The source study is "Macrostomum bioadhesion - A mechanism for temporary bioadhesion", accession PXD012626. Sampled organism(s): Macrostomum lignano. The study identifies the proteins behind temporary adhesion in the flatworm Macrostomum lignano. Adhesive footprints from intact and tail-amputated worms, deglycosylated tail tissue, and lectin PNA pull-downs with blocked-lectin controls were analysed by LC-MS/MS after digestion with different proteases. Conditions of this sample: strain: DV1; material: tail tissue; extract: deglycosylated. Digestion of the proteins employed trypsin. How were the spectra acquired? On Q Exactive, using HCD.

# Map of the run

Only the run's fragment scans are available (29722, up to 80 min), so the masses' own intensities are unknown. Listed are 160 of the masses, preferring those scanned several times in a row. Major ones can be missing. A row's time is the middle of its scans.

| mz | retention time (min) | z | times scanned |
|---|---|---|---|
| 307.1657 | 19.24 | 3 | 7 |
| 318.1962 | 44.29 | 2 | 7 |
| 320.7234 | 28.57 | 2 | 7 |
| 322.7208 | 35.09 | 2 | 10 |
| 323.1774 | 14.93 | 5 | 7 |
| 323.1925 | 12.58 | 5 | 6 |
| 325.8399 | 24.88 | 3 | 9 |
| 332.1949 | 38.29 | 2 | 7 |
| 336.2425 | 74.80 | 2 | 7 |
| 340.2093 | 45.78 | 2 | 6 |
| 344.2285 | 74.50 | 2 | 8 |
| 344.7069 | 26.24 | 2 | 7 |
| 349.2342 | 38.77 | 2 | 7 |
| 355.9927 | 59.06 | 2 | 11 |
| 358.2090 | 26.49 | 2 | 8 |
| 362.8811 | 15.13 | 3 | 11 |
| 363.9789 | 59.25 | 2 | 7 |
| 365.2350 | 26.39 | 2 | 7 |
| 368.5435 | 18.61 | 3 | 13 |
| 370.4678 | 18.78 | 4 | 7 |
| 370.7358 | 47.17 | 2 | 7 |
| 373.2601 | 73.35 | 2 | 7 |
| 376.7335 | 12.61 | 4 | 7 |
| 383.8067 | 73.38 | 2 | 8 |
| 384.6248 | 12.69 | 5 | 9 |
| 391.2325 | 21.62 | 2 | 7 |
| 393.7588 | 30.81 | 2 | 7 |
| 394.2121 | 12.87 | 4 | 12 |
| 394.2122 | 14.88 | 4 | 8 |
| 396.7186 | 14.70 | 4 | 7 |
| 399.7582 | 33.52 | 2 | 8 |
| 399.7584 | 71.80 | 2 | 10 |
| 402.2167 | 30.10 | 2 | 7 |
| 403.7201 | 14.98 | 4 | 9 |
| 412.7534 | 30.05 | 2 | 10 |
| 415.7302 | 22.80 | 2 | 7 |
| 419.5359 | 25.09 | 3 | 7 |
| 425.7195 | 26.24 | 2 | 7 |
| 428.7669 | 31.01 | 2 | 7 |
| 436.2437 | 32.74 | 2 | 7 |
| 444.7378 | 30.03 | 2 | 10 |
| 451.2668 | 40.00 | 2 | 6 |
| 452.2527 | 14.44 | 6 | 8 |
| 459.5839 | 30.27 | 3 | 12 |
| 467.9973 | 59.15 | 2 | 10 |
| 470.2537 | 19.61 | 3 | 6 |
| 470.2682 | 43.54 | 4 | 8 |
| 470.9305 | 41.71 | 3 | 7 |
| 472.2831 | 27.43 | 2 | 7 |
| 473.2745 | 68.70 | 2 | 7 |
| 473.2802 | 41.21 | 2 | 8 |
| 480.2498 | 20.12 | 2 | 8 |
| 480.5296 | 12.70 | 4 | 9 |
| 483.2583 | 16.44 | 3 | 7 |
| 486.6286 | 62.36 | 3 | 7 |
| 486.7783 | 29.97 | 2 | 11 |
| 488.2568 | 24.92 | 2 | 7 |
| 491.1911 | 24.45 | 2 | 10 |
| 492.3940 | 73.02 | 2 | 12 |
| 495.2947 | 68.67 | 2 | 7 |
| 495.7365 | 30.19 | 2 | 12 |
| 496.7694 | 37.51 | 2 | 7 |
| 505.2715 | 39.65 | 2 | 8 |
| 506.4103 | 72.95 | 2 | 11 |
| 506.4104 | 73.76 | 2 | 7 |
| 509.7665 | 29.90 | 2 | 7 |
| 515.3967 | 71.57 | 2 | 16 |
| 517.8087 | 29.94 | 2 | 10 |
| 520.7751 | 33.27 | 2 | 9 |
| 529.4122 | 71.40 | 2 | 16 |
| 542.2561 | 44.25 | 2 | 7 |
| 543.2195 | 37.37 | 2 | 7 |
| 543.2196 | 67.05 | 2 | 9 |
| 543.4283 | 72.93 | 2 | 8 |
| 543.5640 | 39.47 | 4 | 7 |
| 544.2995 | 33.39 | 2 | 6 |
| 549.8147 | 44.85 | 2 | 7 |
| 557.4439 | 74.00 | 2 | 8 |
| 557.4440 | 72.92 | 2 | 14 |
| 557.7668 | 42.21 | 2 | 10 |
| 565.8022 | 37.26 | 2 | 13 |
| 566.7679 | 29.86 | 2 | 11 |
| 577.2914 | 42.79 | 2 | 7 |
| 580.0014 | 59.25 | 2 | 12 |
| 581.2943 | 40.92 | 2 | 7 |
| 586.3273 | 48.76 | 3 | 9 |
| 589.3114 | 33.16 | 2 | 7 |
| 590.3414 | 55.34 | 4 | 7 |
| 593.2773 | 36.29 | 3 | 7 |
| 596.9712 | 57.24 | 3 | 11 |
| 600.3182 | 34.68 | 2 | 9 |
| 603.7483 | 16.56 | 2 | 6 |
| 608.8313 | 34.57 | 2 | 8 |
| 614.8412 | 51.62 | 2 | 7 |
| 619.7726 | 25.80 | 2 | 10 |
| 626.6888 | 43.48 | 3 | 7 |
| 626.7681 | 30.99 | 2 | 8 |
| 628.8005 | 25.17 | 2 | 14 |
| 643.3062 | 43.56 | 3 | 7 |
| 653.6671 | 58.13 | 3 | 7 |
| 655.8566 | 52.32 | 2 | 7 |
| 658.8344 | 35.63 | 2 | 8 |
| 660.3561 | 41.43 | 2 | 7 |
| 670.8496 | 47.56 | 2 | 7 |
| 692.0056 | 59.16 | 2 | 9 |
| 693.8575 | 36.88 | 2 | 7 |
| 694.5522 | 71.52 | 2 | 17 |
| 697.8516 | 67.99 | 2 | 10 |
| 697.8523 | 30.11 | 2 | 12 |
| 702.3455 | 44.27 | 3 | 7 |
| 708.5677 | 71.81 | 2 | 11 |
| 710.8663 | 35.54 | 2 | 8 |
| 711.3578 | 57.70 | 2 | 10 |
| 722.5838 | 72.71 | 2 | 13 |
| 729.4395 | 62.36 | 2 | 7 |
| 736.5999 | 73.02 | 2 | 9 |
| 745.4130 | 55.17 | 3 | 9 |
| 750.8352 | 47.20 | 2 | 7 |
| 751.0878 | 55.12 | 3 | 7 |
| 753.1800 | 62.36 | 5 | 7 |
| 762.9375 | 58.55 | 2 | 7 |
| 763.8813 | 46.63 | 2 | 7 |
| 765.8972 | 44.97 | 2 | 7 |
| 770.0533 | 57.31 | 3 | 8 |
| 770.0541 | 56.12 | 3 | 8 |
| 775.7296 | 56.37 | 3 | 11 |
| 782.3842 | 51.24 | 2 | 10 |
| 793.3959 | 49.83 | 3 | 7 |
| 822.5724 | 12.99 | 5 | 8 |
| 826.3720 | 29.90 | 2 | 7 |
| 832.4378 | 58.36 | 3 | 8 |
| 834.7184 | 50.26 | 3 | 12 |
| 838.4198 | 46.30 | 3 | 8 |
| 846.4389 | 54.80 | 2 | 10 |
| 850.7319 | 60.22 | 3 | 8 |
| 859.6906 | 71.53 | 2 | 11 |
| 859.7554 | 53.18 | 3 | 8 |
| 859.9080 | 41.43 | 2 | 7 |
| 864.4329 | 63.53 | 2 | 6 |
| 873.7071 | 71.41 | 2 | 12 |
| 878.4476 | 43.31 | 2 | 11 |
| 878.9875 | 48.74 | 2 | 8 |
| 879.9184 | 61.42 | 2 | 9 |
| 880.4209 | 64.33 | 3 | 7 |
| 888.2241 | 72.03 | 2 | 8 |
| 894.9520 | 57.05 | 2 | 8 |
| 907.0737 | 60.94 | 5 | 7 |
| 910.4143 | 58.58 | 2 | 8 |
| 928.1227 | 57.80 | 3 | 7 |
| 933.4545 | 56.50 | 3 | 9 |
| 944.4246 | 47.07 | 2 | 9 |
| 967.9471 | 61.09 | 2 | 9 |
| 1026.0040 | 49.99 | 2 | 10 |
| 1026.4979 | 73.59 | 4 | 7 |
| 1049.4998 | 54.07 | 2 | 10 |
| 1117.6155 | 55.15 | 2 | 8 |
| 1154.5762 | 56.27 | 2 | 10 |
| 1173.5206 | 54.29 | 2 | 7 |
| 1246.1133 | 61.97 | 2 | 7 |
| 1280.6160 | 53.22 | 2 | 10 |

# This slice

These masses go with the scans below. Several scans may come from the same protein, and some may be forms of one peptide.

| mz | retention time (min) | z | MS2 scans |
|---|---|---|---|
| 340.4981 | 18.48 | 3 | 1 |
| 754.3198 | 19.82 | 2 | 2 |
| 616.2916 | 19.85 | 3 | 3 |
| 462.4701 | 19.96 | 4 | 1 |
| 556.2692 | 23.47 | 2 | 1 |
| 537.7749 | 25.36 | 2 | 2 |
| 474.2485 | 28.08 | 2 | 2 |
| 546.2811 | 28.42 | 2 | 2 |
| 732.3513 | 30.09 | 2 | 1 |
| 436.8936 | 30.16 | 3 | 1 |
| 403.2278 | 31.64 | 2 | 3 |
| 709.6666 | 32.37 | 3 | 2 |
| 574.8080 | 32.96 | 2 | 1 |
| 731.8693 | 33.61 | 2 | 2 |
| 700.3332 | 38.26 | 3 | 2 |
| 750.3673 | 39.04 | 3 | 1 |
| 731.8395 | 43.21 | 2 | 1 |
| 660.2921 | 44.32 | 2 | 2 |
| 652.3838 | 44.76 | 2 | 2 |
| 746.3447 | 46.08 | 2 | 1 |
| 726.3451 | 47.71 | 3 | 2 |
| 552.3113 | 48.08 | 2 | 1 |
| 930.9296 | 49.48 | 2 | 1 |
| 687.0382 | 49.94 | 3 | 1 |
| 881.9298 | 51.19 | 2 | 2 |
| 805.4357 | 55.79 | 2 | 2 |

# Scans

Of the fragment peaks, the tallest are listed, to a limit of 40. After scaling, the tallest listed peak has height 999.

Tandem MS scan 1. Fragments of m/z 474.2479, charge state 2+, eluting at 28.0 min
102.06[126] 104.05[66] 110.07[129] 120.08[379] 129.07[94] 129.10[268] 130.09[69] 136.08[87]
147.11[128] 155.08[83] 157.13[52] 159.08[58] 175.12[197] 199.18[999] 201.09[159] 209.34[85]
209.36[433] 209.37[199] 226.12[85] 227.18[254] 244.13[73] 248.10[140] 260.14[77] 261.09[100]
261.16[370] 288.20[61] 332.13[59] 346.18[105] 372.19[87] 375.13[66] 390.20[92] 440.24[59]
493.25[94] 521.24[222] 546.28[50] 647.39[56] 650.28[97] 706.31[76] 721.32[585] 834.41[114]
Ions assigned: y1+ +K at 147.11 | y2+ +N at 261.16 | y3+ +E at 390.20 | y4+ +M at 521.24 | y5+ +E at 650.28 | y6+ +A at 721.32 | y7+ +L at 834.41 | b2+ +LL at 227.18 | y1-H2O+ at 129.10 | y1-NH3+ at 130.09 | y2-NH3+ at 244.13 | y3-H2O+ at 372.19 | a2+ at 199.18 | int AE at 201.09 | int EM at 261.09 | int AEM at 332.13 | int MEN at 375.13 | Imm-E at 102.06 | Imm-M at 104.05
Best hit: LLAEMENK
Estimated confidence: high
Source protein: SH3 domain-containing protein (BOX15_Mlig018154g1, A0A267GU25)

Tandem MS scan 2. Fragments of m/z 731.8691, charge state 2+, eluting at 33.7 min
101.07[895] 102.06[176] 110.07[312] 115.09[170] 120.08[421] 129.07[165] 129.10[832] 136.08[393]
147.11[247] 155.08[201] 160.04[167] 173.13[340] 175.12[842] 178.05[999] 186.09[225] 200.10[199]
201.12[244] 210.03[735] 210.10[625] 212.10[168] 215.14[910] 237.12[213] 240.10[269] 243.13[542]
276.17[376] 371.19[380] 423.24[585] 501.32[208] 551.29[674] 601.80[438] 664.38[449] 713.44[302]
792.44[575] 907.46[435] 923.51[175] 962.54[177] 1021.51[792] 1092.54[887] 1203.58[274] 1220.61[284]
Ions assigned: y1+ +R at 175.12 | y2+ +T at 276.17 | y3+ +F at 423.24 | y4+ +Q at 551.29 | y5+ +L at 664.38 | y6+ +Q at 792.44 | y7+ +D at 907.46 | y8+ +N at 1021.51 | y9+ +A at 1092.54 | y10+ +Q at 1220.61 | b2+ +LE at 243.13 | b3+ +Q at 371.19 | y10-NH3+ at 1203.58 | y10-H2O++ at 601.80 | a2+ at 215.14 | int AN at 186.09 | int QA at 200.10 | Imm-Q at 101.07 | Imm-E at 102.06 | Imm-F at 120.08
Best hit: LEQANDQLQFTR
Estimated confidence: high
Source protein: SH3 domain-containing protein (BOX15_Mlig018154g1, A0A267GU25)

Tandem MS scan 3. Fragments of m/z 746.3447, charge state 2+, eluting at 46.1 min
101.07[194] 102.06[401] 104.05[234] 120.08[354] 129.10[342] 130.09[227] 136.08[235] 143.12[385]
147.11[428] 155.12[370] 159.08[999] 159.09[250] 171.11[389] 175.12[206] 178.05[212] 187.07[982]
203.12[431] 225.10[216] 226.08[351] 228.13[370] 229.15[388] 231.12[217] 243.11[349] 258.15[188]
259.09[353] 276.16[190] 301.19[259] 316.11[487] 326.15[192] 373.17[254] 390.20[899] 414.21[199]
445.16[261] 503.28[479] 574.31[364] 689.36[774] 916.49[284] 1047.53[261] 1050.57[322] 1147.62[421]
Ions assigned: y1+ +K at 147.11 | y2+ +E at 276.16 | y3+ +N at 390.20 | y4+ +I at 503.28 | y5+ +W at 689.36 | y7+ +NI at 916.49 | y8+ +M at 1047.53 | b2+ +DA at 187.07 | b3+ +E at 316.11 | b4+ +E at 445.16 | y1-H2O+ at 129.10 | y1-NH3+ at 130.09 | y2-H2O+ at 258.15 | y3-NH3+ at 373.17 | a2+ at 159.08 | int NI at 228.13 | int EE at 259.09 | int NIW at 414.21 | Imm-E at 102.06 | Imm-M at 104.05 | Imm-W at 159.09
Best hit: DAEEMNIWINEK
Estimated confidence: high
Source protein: SH3 domain-containing protein (BOX15_Mlig018154g1, A0A267GU25)

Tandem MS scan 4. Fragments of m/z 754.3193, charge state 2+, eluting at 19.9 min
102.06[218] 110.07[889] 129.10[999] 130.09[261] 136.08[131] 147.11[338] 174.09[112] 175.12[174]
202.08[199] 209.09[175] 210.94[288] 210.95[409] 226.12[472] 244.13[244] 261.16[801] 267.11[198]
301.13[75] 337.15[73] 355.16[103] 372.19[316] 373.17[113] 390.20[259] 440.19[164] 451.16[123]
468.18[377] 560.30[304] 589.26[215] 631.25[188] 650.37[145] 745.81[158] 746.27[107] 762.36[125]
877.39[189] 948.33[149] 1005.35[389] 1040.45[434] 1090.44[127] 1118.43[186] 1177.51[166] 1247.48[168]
Ions assigned: y1+ +K at 147.11 | y2+ +N at 261.16 | y3+ +E at 390.20 | y5+ +GI at 560.30 | y7+ +SD at 762.36 | y8+ +D at 877.39 | y9+ +Y at 1040.45 | y10+ +H at 1177.51 | y10++ at 589.26 | b2+ +NS at 202.08 | b4+ +EH at 468.18 | b5+ +Y at 631.25 | b6+ +D at 746.27 | b8+ +SD at 948.33 | b9+ +G at 1005.35 | b10+ +I at 1118.43 | b11+ +E at 1247.48 | y1-H2O+ at 129.10 | y1-NH3+ at 130.09 | y2-NH3+ at 244.13 | y3-H2O+ at 372.19 | y3-NH3+ at 373.17 | b4-NH3+ at 451.16 | a2+ at 174.09 | a4+ at 440.19 | a10+ at 1090.44 | prec-NH3++ at 745.81 | int EH at 267.11 | int HY at 301.13 | Imm-E at 102.06 | Imm-H at 110.07 | Imm-Y at 136.08
Best hit: NSEHYDSDGIENK
Estimated confidence: high
Source protein: SH3 domain-containing protein (BOX15_Mlig018154g1, A0A267GU25)

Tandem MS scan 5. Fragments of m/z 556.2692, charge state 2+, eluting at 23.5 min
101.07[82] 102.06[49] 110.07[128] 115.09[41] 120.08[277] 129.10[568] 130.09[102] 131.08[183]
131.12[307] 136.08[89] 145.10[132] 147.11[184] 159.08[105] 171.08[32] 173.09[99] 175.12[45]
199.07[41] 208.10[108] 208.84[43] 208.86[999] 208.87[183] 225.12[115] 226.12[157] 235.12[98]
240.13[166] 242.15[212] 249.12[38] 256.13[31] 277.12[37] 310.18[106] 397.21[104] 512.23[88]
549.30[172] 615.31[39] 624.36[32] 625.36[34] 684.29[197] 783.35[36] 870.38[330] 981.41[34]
Ions assigned: y1+ +K at 147.11 | y2+ +Y at 310.18 | y3+ +S at 397.21 | y4+ +D at 512.23 | y6+ +GD at 684.29 | y7+ +V at 783.35 | y8+ +S at 870.38 | b2+ +LQ at 242.15 | y1-H2O+ at 129.10 | y1-NH3+ at 130.09 | y9-NH3+ at 981.41 | b2-NH3+ at 225.12 | Imm-Q at 101.07 | Imm-Y at 136.08
Best hit: LQSVGDDSYK
Estimated confidence: high
Source protein: SH3 domain-containing protein (BOX15_Mlig018154g1, A0A267GU25)

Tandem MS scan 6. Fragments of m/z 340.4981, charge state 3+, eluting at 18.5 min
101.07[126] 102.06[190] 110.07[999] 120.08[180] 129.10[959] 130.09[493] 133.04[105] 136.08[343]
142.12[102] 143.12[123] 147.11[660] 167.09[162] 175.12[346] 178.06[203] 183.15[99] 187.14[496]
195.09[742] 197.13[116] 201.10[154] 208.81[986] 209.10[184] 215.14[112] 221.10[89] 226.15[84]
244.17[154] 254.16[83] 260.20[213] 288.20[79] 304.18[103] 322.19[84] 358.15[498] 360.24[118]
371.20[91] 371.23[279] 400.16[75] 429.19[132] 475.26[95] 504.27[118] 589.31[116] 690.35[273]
Ions assigned: y1+ +K at 147.11 | y2+ +I at 260.20 | y4+ +DE at 504.27 | b2+ +GH at 195.09 | b3+ +Y at 358.15 | b4+ +A at 429.19 | y1-H2O+ at 129.10 | y1-NH3+ at 130.09 | y3-H2O+ at 371.23 | a2+ at 167.09 | Imm-E at 102.06 | Imm-H at 110.07 | Imm-Y at 136.08
Best hit: GHYASDEIK
Estimated confidence: fairly high
Source protein: SH3 domain-containing protein (BOX15_Mlig018154g1, A0A267GU25)

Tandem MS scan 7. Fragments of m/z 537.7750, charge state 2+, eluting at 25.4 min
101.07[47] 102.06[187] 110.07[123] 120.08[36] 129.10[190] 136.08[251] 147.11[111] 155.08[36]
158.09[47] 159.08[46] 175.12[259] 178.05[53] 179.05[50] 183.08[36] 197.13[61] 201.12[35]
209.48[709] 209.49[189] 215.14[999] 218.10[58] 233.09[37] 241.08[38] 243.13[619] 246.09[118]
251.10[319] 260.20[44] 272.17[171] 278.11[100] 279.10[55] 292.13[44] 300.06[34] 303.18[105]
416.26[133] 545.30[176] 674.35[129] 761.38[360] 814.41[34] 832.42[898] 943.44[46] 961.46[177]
Ions assigned: y1+ +R at 175.12 | y2+ +Q at 303.18 | y3+ +L at 416.26 | y4+ +E at 545.30 | y5+ +E at 674.35 | y6+ +S at 761.38 | y7+ +A at 832.42 | y8+ +E at 961.46 | b2+ +LE at 243.13 | y1-NH3+ at 158.09 | y7-H2O+ at 814.41 | y8-H2O+ at 943.44 | a2+ at 215.14 | int AS at 159.08 | Imm-Q at 101.07 | Imm-E at 102.06
Best hit: LEASEELQR
Estimated confidence: high
Source protein: SH3 domain-containing protein (BOX15_Mlig018154g1, A0A267GU25)

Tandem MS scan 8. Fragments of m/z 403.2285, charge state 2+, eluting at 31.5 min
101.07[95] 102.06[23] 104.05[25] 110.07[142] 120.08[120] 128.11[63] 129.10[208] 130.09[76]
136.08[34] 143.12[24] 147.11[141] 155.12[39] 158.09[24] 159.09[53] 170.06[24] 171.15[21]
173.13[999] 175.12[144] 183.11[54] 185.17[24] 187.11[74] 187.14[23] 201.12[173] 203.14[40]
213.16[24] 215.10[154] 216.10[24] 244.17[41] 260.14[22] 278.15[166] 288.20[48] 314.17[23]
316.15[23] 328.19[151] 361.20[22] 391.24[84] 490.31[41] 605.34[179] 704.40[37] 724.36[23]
Ions assigned: y1+ +K at 147.11 | y2+ +M at 278.15 | y3+ +L at 391.24 | y4+ +V at 490.31 | y5+ +D at 605.34 | y6+ +V at 704.40 | b2+ +TV at 201.12 | b3+ +D at 316.15 | y1-H2O+ at 129.10 | y1-NH3+ at 130.09 | y2-H2O+ at 260.14 | b2-H2O+ at 183.11 | a2+ at 173.13 | int VL-CO at 185.17 | int VD-CO at 187.11 | int VL at 213.16 | int VD at 215.10 | int VDV at 314.17 | int DVL at 328.19 | Imm-M at 104.05
Best hit: TVDVLMK
Estimated confidence: high
Source protein: SH3 domain-containing protein (BOX15_Mlig018154g1, A0A267GU25)

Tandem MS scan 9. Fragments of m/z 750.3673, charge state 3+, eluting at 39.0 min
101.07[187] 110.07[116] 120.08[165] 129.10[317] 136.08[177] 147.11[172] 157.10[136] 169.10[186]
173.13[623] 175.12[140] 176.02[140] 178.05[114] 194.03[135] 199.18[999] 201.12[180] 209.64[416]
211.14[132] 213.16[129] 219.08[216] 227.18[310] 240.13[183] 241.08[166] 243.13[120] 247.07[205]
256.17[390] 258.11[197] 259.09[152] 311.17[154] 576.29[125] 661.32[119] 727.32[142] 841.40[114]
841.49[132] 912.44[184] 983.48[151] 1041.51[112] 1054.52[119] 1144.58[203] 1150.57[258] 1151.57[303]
Ions assigned: y1+ +K at 147.11 | y5+ at 661.32 | y9+ at 1150.57 | b2+ +II at 227.18 | y1-H2O+ at 129.10 | a2+ at 199.18 | Imm-Q at 101.07 | Imm-F at 120.08 | y9+ 13C at 1151.57
Best hit: IIEEEQEEVFDKVEEQQK
Estimated confidence: low
Source protein: SH3 domain-containing protein (BOX15_Mlig018154g1, A0A267GU25), if the peptide is right

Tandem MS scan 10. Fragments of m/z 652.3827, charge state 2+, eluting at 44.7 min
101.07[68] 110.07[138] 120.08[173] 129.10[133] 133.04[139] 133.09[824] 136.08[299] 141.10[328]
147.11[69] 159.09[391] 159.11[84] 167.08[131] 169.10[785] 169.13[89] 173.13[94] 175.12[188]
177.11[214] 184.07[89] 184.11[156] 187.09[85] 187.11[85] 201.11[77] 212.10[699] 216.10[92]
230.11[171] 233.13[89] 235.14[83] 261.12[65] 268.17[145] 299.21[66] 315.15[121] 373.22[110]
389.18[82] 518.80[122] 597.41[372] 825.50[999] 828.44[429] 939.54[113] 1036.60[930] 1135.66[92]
Ions assigned: y1+ +R at 175.12 | y5+ at 597.41 | y7+ +PM at 825.50 | y8+ +N at 939.54 | y9+ +P at 1036.60 | y9++ at 518.80 | y10+ +V at 1135.66 | b2+ +AP at 169.10 | b3+ +V at 268.17 | a2+ at 141.10 | int PN-CO at 184.11 | int PN at 212.10
Best hit: APVPNPMPIIVR
Estimated confidence: high
Source protein: SH3 domain-containing protein (BOX15_Mlig018154g1, A0A267GU25)

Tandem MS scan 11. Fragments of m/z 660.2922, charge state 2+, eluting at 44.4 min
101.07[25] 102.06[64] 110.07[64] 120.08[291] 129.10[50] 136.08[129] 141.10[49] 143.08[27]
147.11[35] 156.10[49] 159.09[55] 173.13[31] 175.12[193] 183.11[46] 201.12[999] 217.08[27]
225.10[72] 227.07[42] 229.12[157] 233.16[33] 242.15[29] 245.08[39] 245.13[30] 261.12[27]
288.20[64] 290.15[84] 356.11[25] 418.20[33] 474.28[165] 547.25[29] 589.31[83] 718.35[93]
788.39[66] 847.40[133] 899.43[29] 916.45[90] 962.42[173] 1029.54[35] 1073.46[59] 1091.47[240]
Ions assigned: y1+ +R at 175.12 | y2+ +I at 288.20 | y3+ +W at 474.28 | y4+ +D at 589.31 | y5+ +E at 718.35 | y6+ +E at 847.40 | y7+ +D at 962.42 | y8+ +E at 1091.47 | b2+ +DI at 229.12 | y8-H2O+ at 1073.46 | a2+ at 201.12 | int ED-CO at 217.08 | int ED-H2O at 227.07 | int ED at 245.08 | Imm-E at 102.06 | Imm-W at 159.09
Best hit: DIEDEEDWIR
Estimated confidence: high
Source protein: SH3 domain-containing protein (BOX15_Mlig018154g1, A0A267GU25)

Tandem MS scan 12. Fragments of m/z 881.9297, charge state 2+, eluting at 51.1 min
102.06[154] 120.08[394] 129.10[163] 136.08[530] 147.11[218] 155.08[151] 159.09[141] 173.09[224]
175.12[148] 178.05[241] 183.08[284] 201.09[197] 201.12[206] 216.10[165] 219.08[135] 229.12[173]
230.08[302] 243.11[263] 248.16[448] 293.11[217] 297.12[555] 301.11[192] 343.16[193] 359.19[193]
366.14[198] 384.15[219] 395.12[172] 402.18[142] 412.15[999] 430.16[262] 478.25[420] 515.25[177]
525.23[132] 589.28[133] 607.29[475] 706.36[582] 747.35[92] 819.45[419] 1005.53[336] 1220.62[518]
Ions assigned: y1+ +K at 147.11 | y2+ +T at 248.16 | y4+ +TE at 478.25 | y5+ +E at 607.29 | y6+ +V at 706.36 | y7+ +I at 819.45 | y8+ +W at 1005.53 | y10+ +SQ at 1220.62 | b2+ +EA at 201.09 | b4+ +ND at 430.16 | y1-H2O+ at 129.10 | y3-H2O+ at 359.19 | y5-H2O+ at 589.28 | b2-H2O+ at 183.08 | b3-H2O+ at 297.12 | b4-H2O+ at 412.15 | b5-H2O+ at 525.23 | a1+ at 102.06 | a2+ at 173.09 | int LS at 201.12 | int SQ at 216.10 | int DL at 229.12 | int ND at 230.08 | int AND at 301.11 | int NDL at 343.16 | int SQW at 402.18 | Imm-W at 159.09
Best hit: EANDLSQWIVETETK
Estimated confidence: high
Source protein: SH3 domain-containing protein (BOX15_Mlig018154g1, A0A267GU25)

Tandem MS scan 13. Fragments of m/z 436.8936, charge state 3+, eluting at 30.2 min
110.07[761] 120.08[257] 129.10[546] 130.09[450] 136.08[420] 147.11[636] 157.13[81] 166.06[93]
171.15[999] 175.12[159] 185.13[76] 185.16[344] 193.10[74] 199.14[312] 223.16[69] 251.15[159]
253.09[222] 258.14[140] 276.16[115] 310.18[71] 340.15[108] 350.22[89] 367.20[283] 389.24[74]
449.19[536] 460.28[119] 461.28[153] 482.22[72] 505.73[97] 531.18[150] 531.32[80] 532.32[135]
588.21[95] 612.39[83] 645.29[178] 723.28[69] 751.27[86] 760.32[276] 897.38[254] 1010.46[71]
Ions assigned: y1+ +K at 147.11 | y2+ +Y at 310.18 | y3+ +G at 367.20 | y4+ +D at 482.22 | y5+ +Y at 645.29 | y6+ +D at 760.32 | y7+ +H at 897.38 | y7++ at 449.19 | y8+ +I at 1010.46 | y8++ at 505.73 | b2+ +VV at 199.14 | y1-H2O+ at 129.10 | y1-NH3+ at 130.09 | a2+ at 171.15 | int IH-CO at 223.16 | int IH at 251.15 | int HD at 253.09 | int VIH at 350.22 | int HDYD at 531.18 | Imm-H at 110.07 | Imm-Y at 136.08
Best hit: VVVIHDYDGYK via the M+1 peak
Estimated confidence: high
Source protein: SH3 domain-containing protein (BOX15_Mlig018154g1, A0A267GU25)

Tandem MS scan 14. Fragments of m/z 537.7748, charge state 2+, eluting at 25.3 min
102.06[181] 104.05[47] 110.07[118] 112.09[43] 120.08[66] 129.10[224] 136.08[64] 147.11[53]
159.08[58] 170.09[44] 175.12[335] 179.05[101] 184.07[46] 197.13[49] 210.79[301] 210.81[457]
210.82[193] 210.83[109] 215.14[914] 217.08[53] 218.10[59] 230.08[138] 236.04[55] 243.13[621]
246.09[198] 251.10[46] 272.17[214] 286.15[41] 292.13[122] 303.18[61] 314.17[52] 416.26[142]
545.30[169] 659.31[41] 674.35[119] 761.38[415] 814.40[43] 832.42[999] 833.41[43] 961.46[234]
The same precursor as scan 7 and at about the same time. The peaks in common include that scan's y1+, y2+, y3+, y4+, y5+, y6+, y7+ and y8+.
Ions assigned: y1+ +R at 175.12 | y2+ +Q at 303.18 | y3+ +L at 416.26 | y4+ +E at 545.30 | y5+ +E at 674.35 | y6+ +S at 761.38 | y7+ +A at 832.42 | y8+ +E at 961.46 | b2+ +LE at 243.13 | b3+ +A at 314.17 | y2-NH3+ at 286.15 | y7-H2O+ at 814.40 | a2+ at 215.14 | int AS at 159.08 | int SE at 217.08 | Imm-E at 102.06 | Imm-R-NH3 at 112.09
Best hit: LEASEELQR
Estimated confidence: high
Source protein: SH3 domain-containing protein (BOX15_Mlig018154g1, A0A267GU25)

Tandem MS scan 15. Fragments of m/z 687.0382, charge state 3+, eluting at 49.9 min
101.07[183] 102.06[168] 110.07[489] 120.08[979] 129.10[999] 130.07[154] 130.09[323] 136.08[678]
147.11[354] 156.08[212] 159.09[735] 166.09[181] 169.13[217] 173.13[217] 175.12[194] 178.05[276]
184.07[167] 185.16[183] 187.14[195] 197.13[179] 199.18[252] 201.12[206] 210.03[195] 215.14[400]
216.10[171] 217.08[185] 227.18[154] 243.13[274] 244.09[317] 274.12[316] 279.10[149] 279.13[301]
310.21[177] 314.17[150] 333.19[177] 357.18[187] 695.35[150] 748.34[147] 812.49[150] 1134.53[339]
Ions assigned: y1+ +K at 147.11 | y2+ +W at 333.19 | y5+ +SQF at 695.35 | y9+ at 1134.53 | b7+ at 812.49 | y1-H2O+ at 129.10 | y1-NH3+ at 130.09 | int NEI at 357.18 | Imm-Q at 101.07 | Imm-E at 102.06 | Imm-H at 110.07 | Imm-F at 120.08 | Imm-W at 159.09
Best hit: KNEILTLISTNHSQFWK
Estimated confidence: fairly high
Source protein: SH3 domain-containing protein (BOX15_Mlig018154g1, A0A267GU25)

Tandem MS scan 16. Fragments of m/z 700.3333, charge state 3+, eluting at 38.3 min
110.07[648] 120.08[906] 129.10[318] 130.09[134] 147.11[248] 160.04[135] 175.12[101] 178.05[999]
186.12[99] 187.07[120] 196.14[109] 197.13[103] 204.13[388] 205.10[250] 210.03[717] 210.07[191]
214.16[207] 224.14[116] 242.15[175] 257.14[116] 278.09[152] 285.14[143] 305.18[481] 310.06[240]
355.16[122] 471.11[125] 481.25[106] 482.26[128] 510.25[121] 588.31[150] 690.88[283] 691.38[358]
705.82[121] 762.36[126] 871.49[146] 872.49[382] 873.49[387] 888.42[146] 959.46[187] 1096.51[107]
Ions assigned: y1+ +R at 175.12 | y5+ at 588.31 | y8+ +NAD at 888.42 | y9+ +A at 959.46 | y10+ +H at 1096.51 | y13++ +ANE at 705.82 | y14++ +L at 762.36 | b2+ +FG at 205.10 | Imm-H at 110.07 | Imm-F at 120.08
Best hit: FGEELLANEHANADNIGER
Estimated confidence: fairly high
Source protein: SH3 domain-containing protein (BOX15_Mlig018154g1, A0A267GU25)

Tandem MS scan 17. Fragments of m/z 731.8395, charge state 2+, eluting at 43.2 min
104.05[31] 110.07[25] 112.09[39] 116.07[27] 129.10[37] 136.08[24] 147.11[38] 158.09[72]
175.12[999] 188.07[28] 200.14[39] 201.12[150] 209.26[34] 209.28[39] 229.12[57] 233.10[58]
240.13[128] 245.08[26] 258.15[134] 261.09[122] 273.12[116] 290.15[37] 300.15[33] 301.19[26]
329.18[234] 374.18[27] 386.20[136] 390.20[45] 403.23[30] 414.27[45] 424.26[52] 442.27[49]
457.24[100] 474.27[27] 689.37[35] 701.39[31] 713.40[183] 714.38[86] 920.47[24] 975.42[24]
Ions assigned: y1+ +K at 147.11 | y3+ +NE at 390.20 | y5+ +WI at 689.37 | b2+ +DL at 229.12 | y1-H2O+ at 129.10 | y2-H2O+ at 258.15 | a2+ at 201.12
Best hit: DLDETAEWINEK
Estimated confidence: fairly high
Source protein: SH3 domain-containing protein (BOX15_Mlig018154g1, A0A267GU25)

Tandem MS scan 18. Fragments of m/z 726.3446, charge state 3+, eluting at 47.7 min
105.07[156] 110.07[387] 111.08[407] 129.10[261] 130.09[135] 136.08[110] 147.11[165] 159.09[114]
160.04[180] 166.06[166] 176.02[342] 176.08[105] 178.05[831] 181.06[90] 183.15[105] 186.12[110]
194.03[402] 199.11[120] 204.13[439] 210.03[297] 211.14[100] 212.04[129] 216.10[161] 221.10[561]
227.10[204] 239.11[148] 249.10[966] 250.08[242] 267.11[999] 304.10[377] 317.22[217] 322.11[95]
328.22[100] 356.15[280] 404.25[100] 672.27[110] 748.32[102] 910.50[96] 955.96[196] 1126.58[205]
Ions assigned: y1+ +K at 147.11 | y2+ +G at 204.13 | y3+ +L at 317.22 | y8+ at 910.50 | y10+ +TD at 1126.58 | y17++ at 955.96 | b2+ +EH at 267.11 | y1-H2O+ at 129.10 | y1-NH3+ at 130.09 | y2-H2O+ at 186.12 | b2-H2O+ at 249.10 | a2+ at 239.11 | int PEE at 356.15 | int PEEMNA at 672.27 | Imm-H at 110.07
Best hit: EHPEEMNAITDHLDEVLGK
Estimated confidence: fairly high
Source protein: SH3 domain-containing protein (BOX15_Mlig018154g1, A0A267GU25)

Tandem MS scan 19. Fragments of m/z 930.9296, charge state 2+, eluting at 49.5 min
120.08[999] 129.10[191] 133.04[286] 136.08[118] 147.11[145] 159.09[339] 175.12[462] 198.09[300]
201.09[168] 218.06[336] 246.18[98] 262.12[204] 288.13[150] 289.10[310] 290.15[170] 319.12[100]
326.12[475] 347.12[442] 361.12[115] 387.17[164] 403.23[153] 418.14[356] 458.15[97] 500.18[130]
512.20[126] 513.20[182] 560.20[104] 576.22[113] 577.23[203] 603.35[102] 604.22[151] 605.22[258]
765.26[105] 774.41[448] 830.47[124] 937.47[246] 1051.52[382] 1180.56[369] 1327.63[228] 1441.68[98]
Ions assigned: y1+ +R at 175.12 | y2+ +D at 290.15 | y3+ +L at 403.23 | y5+ +SL at 603.35 | y7+ +GN at 774.41 | y8+ +Y at 937.47 | y9+ +N at 1051.52 | y10+ +E at 1180.56 | y11+ +F at 1327.63 | y12+ +N at 1441.68 | b3-H2O+ at 288.13 | int FN at 262.12 | Imm-F at 120.08 | Imm-Y at 136.08
Best hit: GTFNNFENYGNSLLDR
Estimated confidence: high
Source protein: SH3 domain-containing protein (BOX15_Mlig018154g1, A0A267GU25)

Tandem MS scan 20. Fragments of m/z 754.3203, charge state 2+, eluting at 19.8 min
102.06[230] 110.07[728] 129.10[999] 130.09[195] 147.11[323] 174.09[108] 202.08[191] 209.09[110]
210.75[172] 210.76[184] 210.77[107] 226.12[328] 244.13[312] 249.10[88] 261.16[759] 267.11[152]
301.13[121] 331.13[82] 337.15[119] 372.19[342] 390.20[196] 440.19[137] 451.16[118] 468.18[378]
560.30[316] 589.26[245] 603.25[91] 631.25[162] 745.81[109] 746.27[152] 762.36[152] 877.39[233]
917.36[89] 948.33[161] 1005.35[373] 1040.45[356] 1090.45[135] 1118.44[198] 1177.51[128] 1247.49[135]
Same precursor as scan 4 and at about the same time. Shared peaks include scan 4's y2+, y3+, y5+, y7+, y8+, y9+, y10+ and y10++.
Ions assigned: y1+ +K at 147.11 | y2+ +N at 261.16 | y3+ +E at 390.20 | y5+ +GI at 560.30 | y7+ +SD at 762.36 | y8+ +D at 877.39 | y9+ +Y at 1040.45 | y10+ +H at 1177.51 | y10++ at 589.26 | b2+ +NS at 202.08 | b3+ +E at 331.13 | b4+ +H at 468.18 | b5+ +Y at 631.25 | b6+ +D at 746.27 | b8+ +SD at 948.33 | b9+ +G at 1005.35 | b10+ +I at 1118.44 | b11+ +E at 1247.49 | y1-H2O+ at 129.10 | y1-NH3+ at 130.09 | y2-NH3+ at 244.13 | y3-H2O+ at 372.19 | b4-NH3+ at 451.16 | a2+ at 174.09 | a4+ at 440.19 | a5+ at 603.25 | a10+ at 1090.45 | prec-NH3++ at 745.81 | int EH-H2O at 249.10 | int EH at 267.11 | int HY at 301.13 | Imm-E at 102.06 | Imm-H at 110.07
Best hit: NSEHYDSDGIENK
Estimated confidence: high
Source protein: SH3 domain-containing protein (BOX15_Mlig018154g1, A0A267GU25)

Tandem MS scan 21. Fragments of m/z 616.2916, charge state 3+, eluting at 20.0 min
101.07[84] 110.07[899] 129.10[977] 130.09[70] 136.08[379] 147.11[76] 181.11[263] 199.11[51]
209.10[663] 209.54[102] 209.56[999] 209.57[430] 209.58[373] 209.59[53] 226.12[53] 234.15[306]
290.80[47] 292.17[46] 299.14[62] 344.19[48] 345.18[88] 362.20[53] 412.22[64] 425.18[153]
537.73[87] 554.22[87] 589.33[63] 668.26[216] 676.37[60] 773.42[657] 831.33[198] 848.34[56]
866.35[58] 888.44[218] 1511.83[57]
Ions assigned: y1+ +K at 147.11 | y2+ +S at 234.15 | y3+ +Q at 362.20 | y5+ +NL at 589.33 | y6+ +S at 676.37 | y7+ +P at 773.42 | y8+ +D at 888.44 | b2+ +HA at 209.10 | b4+ +TD at 425.18 | b5+ +E at 554.22 | b6+ +N at 668.26 | b7+ +Y at 831.33 | b9++ +KD at 537.73 | y1-H2O+ at 129.10 | y1-NH3+ at 130.09 | y3-H2O+ at 344.19 | y3-NH3+ at 345.18 | a2+ at 181.11 | int YK at 292.17 | int PSN at 299.14 | int PSNL at 412.22 | Imm-Q at 101.07 | Imm-H at 110.07 | Imm-Y at 136.08
Best hit: HATDENYKDPSNLQSK
Estimated confidence: high
Source protein: SH3 domain-containing protein (BOX15_Mlig018154g1, A0A267GU25)

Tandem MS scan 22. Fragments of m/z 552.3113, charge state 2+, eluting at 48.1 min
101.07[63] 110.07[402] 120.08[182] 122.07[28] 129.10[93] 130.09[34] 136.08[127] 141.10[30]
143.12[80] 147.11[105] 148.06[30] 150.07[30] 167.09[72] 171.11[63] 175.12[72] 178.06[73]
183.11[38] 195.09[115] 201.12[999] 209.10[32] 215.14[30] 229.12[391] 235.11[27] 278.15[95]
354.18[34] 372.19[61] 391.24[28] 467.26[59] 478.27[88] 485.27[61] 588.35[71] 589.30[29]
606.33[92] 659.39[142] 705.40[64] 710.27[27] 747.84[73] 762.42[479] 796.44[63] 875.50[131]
Ions assigned: y1+ +K at 147.11 | y2+ +M at 278.15 | y3+ +L at 391.24 | y4+ +S at 478.27 | y5+ +Q at 606.33 | y6+ +V at 705.40 | y7+ +G at 762.42 | y8+ +I at 875.50 | b2+ +DL at 229.12 | y1-H2O+ at 129.10 | y1-NH3+ at 130.09 | y5-NH3+ at 589.30 | a2+ at 201.12 | int IG-CO at 143.12 | int IG at 171.11 | int GVQS at 372.19 | Imm-Q at 101.07
Best hit: DLIGVQSLMK
Estimated confidence: high
Source protein: SH3 domain-containing protein (BOX15_Mlig018154g1, A0A267GU25)

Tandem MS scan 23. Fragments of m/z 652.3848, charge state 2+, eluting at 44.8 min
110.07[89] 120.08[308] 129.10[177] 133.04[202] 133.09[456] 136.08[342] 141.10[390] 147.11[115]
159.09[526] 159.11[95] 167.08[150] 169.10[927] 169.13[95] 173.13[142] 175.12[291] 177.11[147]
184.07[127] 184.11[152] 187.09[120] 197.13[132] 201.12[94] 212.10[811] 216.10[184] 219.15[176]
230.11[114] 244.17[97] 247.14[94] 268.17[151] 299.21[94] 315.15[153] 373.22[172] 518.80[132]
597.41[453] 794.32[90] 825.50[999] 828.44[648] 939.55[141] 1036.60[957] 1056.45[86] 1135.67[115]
Same precursor as scan 10 and at about the same time. Shared peaks include that scan's b3+, y1+, y5+, y7+, y8+, y9+, y9++ and y10+.
Ions assigned: y1+ +R at 175.12 | y5+ at 597.41 | y7+ +PM at 825.50 | y8+ +N at 939.55 | y9+ +P at 1036.60 | y9++ at 518.80 | y10+ +V at 1135.67 | b2+ +AP at 169.10 | b3+ +V at 268.17 | a2+ at 141.10 | int PV-CO at 169.13 | int PN-CO at 184.11 | int PV at 197.13 | int PN at 212.10
Best hit: APVPNPMPIIVR
Estimated confidence: high
Source protein: SH3 domain-containing protein (BOX15_Mlig018154g1, A0A267GU25)

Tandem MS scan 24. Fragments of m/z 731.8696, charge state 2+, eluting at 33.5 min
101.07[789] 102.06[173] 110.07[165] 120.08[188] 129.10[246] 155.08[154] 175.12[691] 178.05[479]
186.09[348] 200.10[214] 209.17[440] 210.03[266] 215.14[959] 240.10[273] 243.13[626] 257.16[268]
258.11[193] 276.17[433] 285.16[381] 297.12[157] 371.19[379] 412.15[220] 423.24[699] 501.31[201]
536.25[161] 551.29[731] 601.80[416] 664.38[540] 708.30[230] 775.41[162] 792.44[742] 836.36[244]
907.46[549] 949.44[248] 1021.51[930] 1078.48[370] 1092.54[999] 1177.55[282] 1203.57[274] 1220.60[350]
Same precursor as scan 2 and at about the same time. The peaks in common include that scan's y3+, y4+, y5+, y6+, y7+, y8+, y9+ and y10+.
Ions assigned: y1+ +R at 175.12 | y2+ +T at 276.17 | y3+ +F at 423.24 | y4+ +Q at 551.29 | y5+ +L at 664.38 | y6+ +Q at 792.44 | y7+ +D at 907.46 | y8+ +N at 1021.51 | y9+ +A at 1092.54 | y10+ +Q at 1220.60 | b2+ +LE at 243.13 | b3+ +Q at 371.19 | y6-NH3+ at 775.41 | y10-NH3+ at 1203.57 | y10-H2O++ at 601.80 | a2+ at 215.14 | int AN at 186.09 | int QA at 200.10 | int EQ-H2O at 240.10 | int EQ at 258.11 | Imm-Q at 101.07 | Imm-E at 102.06 | Imm-F at 120.08
Best hit: LEQANDQLQFTR
Estimated confidence: high
Source protein: SH3 domain-containing protein (BOX15_Mlig018154g1, A0A267GU25)

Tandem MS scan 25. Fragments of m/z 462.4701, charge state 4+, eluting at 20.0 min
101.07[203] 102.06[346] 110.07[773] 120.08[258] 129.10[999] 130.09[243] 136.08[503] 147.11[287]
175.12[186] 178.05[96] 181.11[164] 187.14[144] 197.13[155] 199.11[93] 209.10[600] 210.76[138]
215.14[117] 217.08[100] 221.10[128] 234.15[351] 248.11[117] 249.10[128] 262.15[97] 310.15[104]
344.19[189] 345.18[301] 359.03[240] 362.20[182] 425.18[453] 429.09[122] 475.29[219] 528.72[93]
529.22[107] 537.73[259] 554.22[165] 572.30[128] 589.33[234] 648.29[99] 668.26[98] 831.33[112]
The same neutral mass as scan 21, at another charge and at about the same time. Shared peaks include scan 21's b5+, b6+, b7+, b9++, y1+, y2+, y3+ and y5+.
Ions assigned: y1+ +K at 147.11 | y2+ +S at 234.15 | y3+ +Q at 362.20 | y4+ +L at 475.29 | y5+ +N at 589.33 | b2+ +HA at 209.10 | b3+ +T at 310.15 | b4+ +D at 425.18 | b5+ +E at 554.22 | b6+ +N at 668.26 | b7+ +Y at 831.33 | b9++ +KD at 537.73 | y1-H2O+ at 129.10 | y1-NH3+ at 130.09 | y3-H2O+ at 344.19 | y3-NH3+ at 345.18 | y5-NH3+ at 572.30 | b9-H2O++ at 528.72 | b9-NH3++ at 529.22 | a2+ at 181.11 | int TD at 217.08 | Imm-Q at 101.07 | Imm-E at 102.06 | Imm-H at 110.07 | Imm-Y at 136.08
Best hit: HATDENYKDPSNLQSK
Estimated confidence: high
Source protein: SH3 domain-containing protein (BOX15_Mlig018154g1, A0A267GU25)

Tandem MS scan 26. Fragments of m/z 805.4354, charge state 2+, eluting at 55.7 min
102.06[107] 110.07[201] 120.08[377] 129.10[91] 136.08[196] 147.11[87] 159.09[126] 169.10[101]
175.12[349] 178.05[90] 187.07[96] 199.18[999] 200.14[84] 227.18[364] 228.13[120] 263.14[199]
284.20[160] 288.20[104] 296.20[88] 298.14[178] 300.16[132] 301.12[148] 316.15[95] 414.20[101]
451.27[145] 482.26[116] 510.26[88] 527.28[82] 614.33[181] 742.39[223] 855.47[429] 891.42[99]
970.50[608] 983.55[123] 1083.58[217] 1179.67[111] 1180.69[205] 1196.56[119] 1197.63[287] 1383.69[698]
Ions assigned: y1+ +R at 175.12 | y2+ +L at 288.20 | y3+ +Y at 451.27 | y4+ +Y at 614.33 | y5+ +Q at 742.39 | y6+ +L at 855.47 | y7+ +D at 970.50 | y8+ +L at 1083.58 | y9+ +N at 1197.63 | y11+ +GE at 1383.69 | b2+ +IL at 227.18 | b3+ +G at 284.20 | b5+ +EN at 527.28 | b5-NH3+ at 510.26 | a2+ at 199.18 | int GE at 187.07 | int NL-CO at 200.14 | int NL at 228.13 | int LGE at 300.16 | int GEN at 301.12 | int LGEN at 414.20 | Imm-E at 102.06 | Imm-Y at 136.08
Best hit: ILGENLDLQYYLR
Estimated confidence: high
Source protein: SH3 domain-containing protein (BOX15_Mlig018154g1, A0A267GU25)

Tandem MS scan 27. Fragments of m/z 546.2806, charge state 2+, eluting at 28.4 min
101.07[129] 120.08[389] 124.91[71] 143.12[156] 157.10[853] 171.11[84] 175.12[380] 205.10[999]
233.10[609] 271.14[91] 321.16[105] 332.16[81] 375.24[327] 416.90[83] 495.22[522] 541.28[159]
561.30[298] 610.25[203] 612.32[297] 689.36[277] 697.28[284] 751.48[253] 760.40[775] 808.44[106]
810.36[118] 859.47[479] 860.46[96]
Ions assigned: y1+ +R at 175.12 | y3+ +SL at 375.24 | y5+ +AD at 561.30 | y6+ +Q at 689.36 | y7+ +A at 760.40 | y8+ +V at 859.47 | b2+ +TM at 233.10 | b3+ +V at 332.16 | a2+ at 205.10 | int VA-CO at 143.12 | int VA at 171.11 | Imm-Q at 101.07
Best hit: TMVAQADSLR
Estimated confidence: high
Source protein: SH3 domain-containing protein (BOX15_Mlig018154g1, A0A267GU25)

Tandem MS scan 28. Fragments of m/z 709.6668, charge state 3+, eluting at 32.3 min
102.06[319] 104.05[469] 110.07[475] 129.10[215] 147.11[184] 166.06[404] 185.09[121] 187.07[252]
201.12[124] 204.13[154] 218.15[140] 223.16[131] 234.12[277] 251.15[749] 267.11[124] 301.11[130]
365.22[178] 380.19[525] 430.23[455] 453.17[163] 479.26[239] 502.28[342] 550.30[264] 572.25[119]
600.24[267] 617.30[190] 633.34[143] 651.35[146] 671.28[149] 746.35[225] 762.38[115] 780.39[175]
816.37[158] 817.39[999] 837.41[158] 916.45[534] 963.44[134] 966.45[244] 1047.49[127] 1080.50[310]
Ions assigned: y1+ +K at 147.11 | y2+ +A at 218.15 | y3+ +F at 365.22 | y4+ +H at 502.28 | y5+ +D at 617.30 | y6+ +E at 746.35 | y7+ +A at 817.39 | y8+ +V at 916.45 | y9+ +M at 1047.49 | b2+ +IH at 251.15 | b3+ +E at 380.19 | b4+ +V at 479.26 | b5+ +A at 550.30 | b6+ +T at 651.35 | b7+ +E at 780.39 | b8+ +G at 837.41 | b9+ +E at 966.45 | b10+ +N at 1080.50 | y1-H2O+ at 129.10 | y2-NH3+ at 201.12 | b6-H2O+ at 633.34 | b7-H2O+ at 762.38 | a2+ at 223.16 | int EG at 187.07 | int HE at 267.11 | int GEN at 301.11 | int AEDH at 453.17 | Imm-E at 102.06 | Imm-M at 104.05 | Imm-H at 110.07
Best hit: IHEVATEGENMVAEDHFAK
Estimated confidence: high
Source protein: SH3 domain-containing protein (BOX15_Mlig018154g1, A0A267GU25)

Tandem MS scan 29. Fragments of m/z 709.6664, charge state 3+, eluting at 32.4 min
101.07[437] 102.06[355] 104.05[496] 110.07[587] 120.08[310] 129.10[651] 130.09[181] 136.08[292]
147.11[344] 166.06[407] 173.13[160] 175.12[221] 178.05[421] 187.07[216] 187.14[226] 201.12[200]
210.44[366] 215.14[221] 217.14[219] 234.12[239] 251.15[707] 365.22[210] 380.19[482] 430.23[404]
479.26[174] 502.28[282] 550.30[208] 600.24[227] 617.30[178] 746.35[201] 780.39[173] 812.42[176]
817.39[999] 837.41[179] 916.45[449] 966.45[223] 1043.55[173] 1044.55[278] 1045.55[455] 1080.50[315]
Same precursor as scan 28 and at about the same time. Recurring here: that scan's b10+, y1+, y3+, y4+, y5+, y6+, y7+ and y8+.
Ions assigned: y1+ +K at 147.11 | y3+ +FA at 365.22 | y4+ +H at 502.28 | y5+ +D at 617.30 | y6+ +E at 746.35 | y7+ +A at 817.39 | y8+ +V at 916.45 | b2+ +IH at 251.15 | b3+ +E at 380.19 | b4+ +V at 479.26 | b5+ +A at 550.30 | b7+ +TE at 780.39 | b8+ +G at 837.41 | b9+ +E at 966.45 | b10+ +N at 1080.50 | y1-H2O+ at 129.10 | y1-NH3+ at 130.09 | y2-NH3+ at 201.12 | int EG at 187.07 | Imm-E at 102.06 | Imm-M at 104.05 | Imm-H at 110.07 | Imm-F at 120.08
Best hit: IHEVATEGENMVAEDHFAK
Estimated confidence: high
Source protein: SH3 domain-containing protein (BOX15_Mlig018154g1, A0A267GU25)

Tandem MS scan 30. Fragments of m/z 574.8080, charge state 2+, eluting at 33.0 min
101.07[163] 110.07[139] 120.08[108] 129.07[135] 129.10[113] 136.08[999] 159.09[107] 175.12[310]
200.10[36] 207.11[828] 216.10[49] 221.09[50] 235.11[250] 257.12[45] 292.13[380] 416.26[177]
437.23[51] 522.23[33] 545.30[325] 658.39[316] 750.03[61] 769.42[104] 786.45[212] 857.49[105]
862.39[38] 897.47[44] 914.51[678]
Ions assigned: y1+ +R at 175.12 | y3+ +QL at 416.26 | y4+ +E at 545.30 | y5+ +I at 658.39 | y6+ +Q at 786.45 | y7+ +A at 857.49 | y8+ +G at 914.51 | b2+ +AY at 235.11 | b3+ +G at 292.13 | y6-NH3+ at 769.42 | y8-NH3+ at 897.47 | a2+ at 207.11 | int GA at 129.07 | int AQ at 200.10 | int YG at 221.09 | int GAQ at 257.12 | Imm-Q at 101.07 | Imm-Y at 136.08
Best hit: AYGAQIEQLR
Estimated confidence: high
Source protein: SH3 domain-containing protein (BOX15_Mlig018154g1, A0A267GU25)

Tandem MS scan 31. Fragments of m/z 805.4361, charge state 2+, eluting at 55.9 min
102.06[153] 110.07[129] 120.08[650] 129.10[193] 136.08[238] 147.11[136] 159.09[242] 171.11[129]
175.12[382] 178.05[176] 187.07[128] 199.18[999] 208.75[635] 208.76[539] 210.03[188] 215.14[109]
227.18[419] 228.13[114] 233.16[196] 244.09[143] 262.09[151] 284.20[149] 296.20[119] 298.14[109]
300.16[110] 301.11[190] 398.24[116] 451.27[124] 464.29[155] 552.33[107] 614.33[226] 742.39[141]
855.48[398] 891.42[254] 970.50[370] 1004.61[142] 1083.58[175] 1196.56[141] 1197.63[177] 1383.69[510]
The same precursor as scan 26 and at about the same time. The peaks in common include scan 26's y3+, y4+, y5+, y6+, y7+, y8+, y9+ and y11+.
Ions assigned: y1+ +R at 175.12 | y3+ +YL at 451.27 | y4+ +Y at 614.33 | y5+ +Q at 742.39 | y6+ +L at 855.48 | y7+ +D at 970.50 | y8+ +L at 1083.58 | y9+ +N at 1197.63 | y11+ +GE at 1383.69 | b2+ +IL at 227.18 | b3+ +G at 284.20 | a2+ at 199.18 | int LG at 171.11 | int GE at 187.07 | int NL at 228.13 | int EN at 244.09 | int LGE at 300.16 | int GEN at 301.11 | Imm-E at 102.06 | Imm-Y at 136.08
Best hit: ILGENLDLQYYLR
Estimated confidence: high
Source protein: SH3 domain-containing protein (BOX15_Mlig018154g1, A0A267GU25)

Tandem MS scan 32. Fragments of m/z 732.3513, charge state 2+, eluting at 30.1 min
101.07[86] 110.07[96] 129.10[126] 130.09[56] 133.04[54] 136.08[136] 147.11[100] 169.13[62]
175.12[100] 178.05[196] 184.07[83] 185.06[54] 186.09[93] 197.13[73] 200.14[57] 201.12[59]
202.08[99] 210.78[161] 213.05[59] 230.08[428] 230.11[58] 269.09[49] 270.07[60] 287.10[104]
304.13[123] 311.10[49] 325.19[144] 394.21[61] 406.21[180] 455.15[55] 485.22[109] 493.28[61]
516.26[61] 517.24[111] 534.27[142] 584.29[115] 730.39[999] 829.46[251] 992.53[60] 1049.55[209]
Ions assigned: y1+ +K at 147.11 | y3+ +C[Carbamidomethyl]V at 406.21 | y4+ +Q at 534.27 | y6+ +PV at 730.39 | y7+ +V at 829.46 | y8+ +Y at 992.53 | y9+ +G at 1049.55 | b2+ +ND at 230.08 | b3+ +G at 287.10 | y1-H2O+ at 129.10 | y1-NH3+ at 130.09 | y4-H2O+ at 516.26 | y4-NH3+ at 517.24 | b2-NH3+ at 213.05 | b3-H2O+ at 269.09 | b3-NH3+ at 270.07 | b5-NH3+ at 455.15 | a2+ at 202.08 | int VP-CO at 169.13 | int GQ at 186.09 | int VP at 197.13 | int PVQ at 325.19 | int PVQC[Carbamidomethyl] at 485.22 | int PVQC[Carbamidomethyl]V at 584.29 | Imm-Q at 101.07 | Imm-C(cam) at 133.04 | Imm-Y at 136.08
Best hit: NDGQGYVPVQC[Carbamidomethyl]VK
Estimated confidence: high
Source protein: SH3 domain-containing protein (BOX15_Mlig018154g1, A0A267GU25)

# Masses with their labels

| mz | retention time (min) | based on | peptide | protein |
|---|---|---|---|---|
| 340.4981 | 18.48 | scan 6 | GHYASDEIK | SH3 domain-containing protein (A0A267GU25) |
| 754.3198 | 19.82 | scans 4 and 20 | NSEHYDSDGIENK | SH3 domain-containing protein (A0A267GU25) |
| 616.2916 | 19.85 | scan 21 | HATDENYKDPSNLQSK | SH3 domain-containing protein (A0A267GU25) |
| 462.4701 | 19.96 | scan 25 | HATDENYKDPSNLQSK | SH3 domain-containing protein (A0A267GU25) |
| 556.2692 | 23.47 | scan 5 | LQSVGDDSYK | SH3 domain-containing protein (A0A267GU25) |
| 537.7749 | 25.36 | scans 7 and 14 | LEASEELQR | SH3 domain-containing protein (A0A267GU25) |
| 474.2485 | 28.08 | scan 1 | LLAEMENK | SH3 domain-containing protein (A0A267GU25) |
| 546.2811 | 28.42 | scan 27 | TMVAQADSLR | SH3 domain-containing protein (A0A267GU25) |
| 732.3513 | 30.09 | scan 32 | NDGQGYVPVQC[Carbamidomethyl]VK | SH3 domain-containing protein (A0A267GU25) |
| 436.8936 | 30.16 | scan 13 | VVVIHDYDGYK via the M+1 peak | SH3 domain-containing protein (A0A267GU25) |
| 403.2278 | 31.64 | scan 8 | TVDVLMK | SH3 domain-containing protein (A0A267GU25) |
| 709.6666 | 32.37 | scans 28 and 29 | IHEVATEGENMVAEDHFAK | SH3 domain-containing protein (A0A267GU25) |
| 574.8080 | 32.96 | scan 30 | AYGAQIEQLR | SH3 domain-containing protein (A0A267GU25) |
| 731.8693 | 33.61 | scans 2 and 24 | LEQANDQLQFTR | SH3 domain-containing protein (A0A267GU25) |
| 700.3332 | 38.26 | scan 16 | FGEELLANEHANADNIGER | SH3 domain-containing protein (A0A267GU25) |
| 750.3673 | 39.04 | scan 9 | IIEEEQEEVFDKVEEQQK (uncertain) | SH3 domain-containing protein (A0A267GU25), if the peptide is right |
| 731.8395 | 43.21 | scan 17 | DLDETAEWINEK | SH3 domain-containing protein (A0A267GU25) |
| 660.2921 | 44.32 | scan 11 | DIEDEEDWIR | SH3 domain-containing protein (A0A267GU25) |
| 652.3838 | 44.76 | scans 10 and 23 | APVPNPMPIIVR | SH3 domain-containing protein (A0A267GU25) |
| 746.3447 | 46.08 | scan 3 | DAEEMNIWINEK | SH3 domain-containing protein (A0A267GU25) |
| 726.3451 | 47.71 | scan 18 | EHPEEMNAITDHLDEVLGK | SH3 domain-containing protein (A0A267GU25) |
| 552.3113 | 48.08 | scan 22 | DLIGVQSLMK | SH3 domain-containing protein (A0A267GU25) |
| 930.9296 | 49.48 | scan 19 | GTFNNFENYGNSLLDR | SH3 domain-containing protein (A0A267GU25) |
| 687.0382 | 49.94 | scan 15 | KNEILTLISTNHSQFWK | SH3 domain-containing protein (A0A267GU25) |
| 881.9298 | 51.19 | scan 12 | EANDLSQWIVETETK | SH3 domain-containing protein (A0A267GU25) |
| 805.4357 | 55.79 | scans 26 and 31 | ILGENLDLQYYLR | SH3 domain-containing protein (A0A267GU25) |

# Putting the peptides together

- Scans 1, 2, 3, 4, 5, 6, 7, 8, 10, 11, 12, 13, 14, 15, 16, 17, 18, 19, 20, 21, 22, 23, 24, 25, 26, 27, 28, 29, 30, 31 and 32: 24 peptides of SH3 domain-containing protein (BOX15_Mlig018154g1, A0A267GU25). These scans cover residues 602-617, 641-659, 670-677, 681-692, 788-797, 811-820, 836-854, 937-946, 968-1007, 1011-1023, 1079-1093, 1186-1197, 1247-1265, 1280-1288, 1338-1362, 1385-1397, 1425-1431, 1449-1471 and 1505-1526 of its 2416 residues. Scan 9 may belong here too.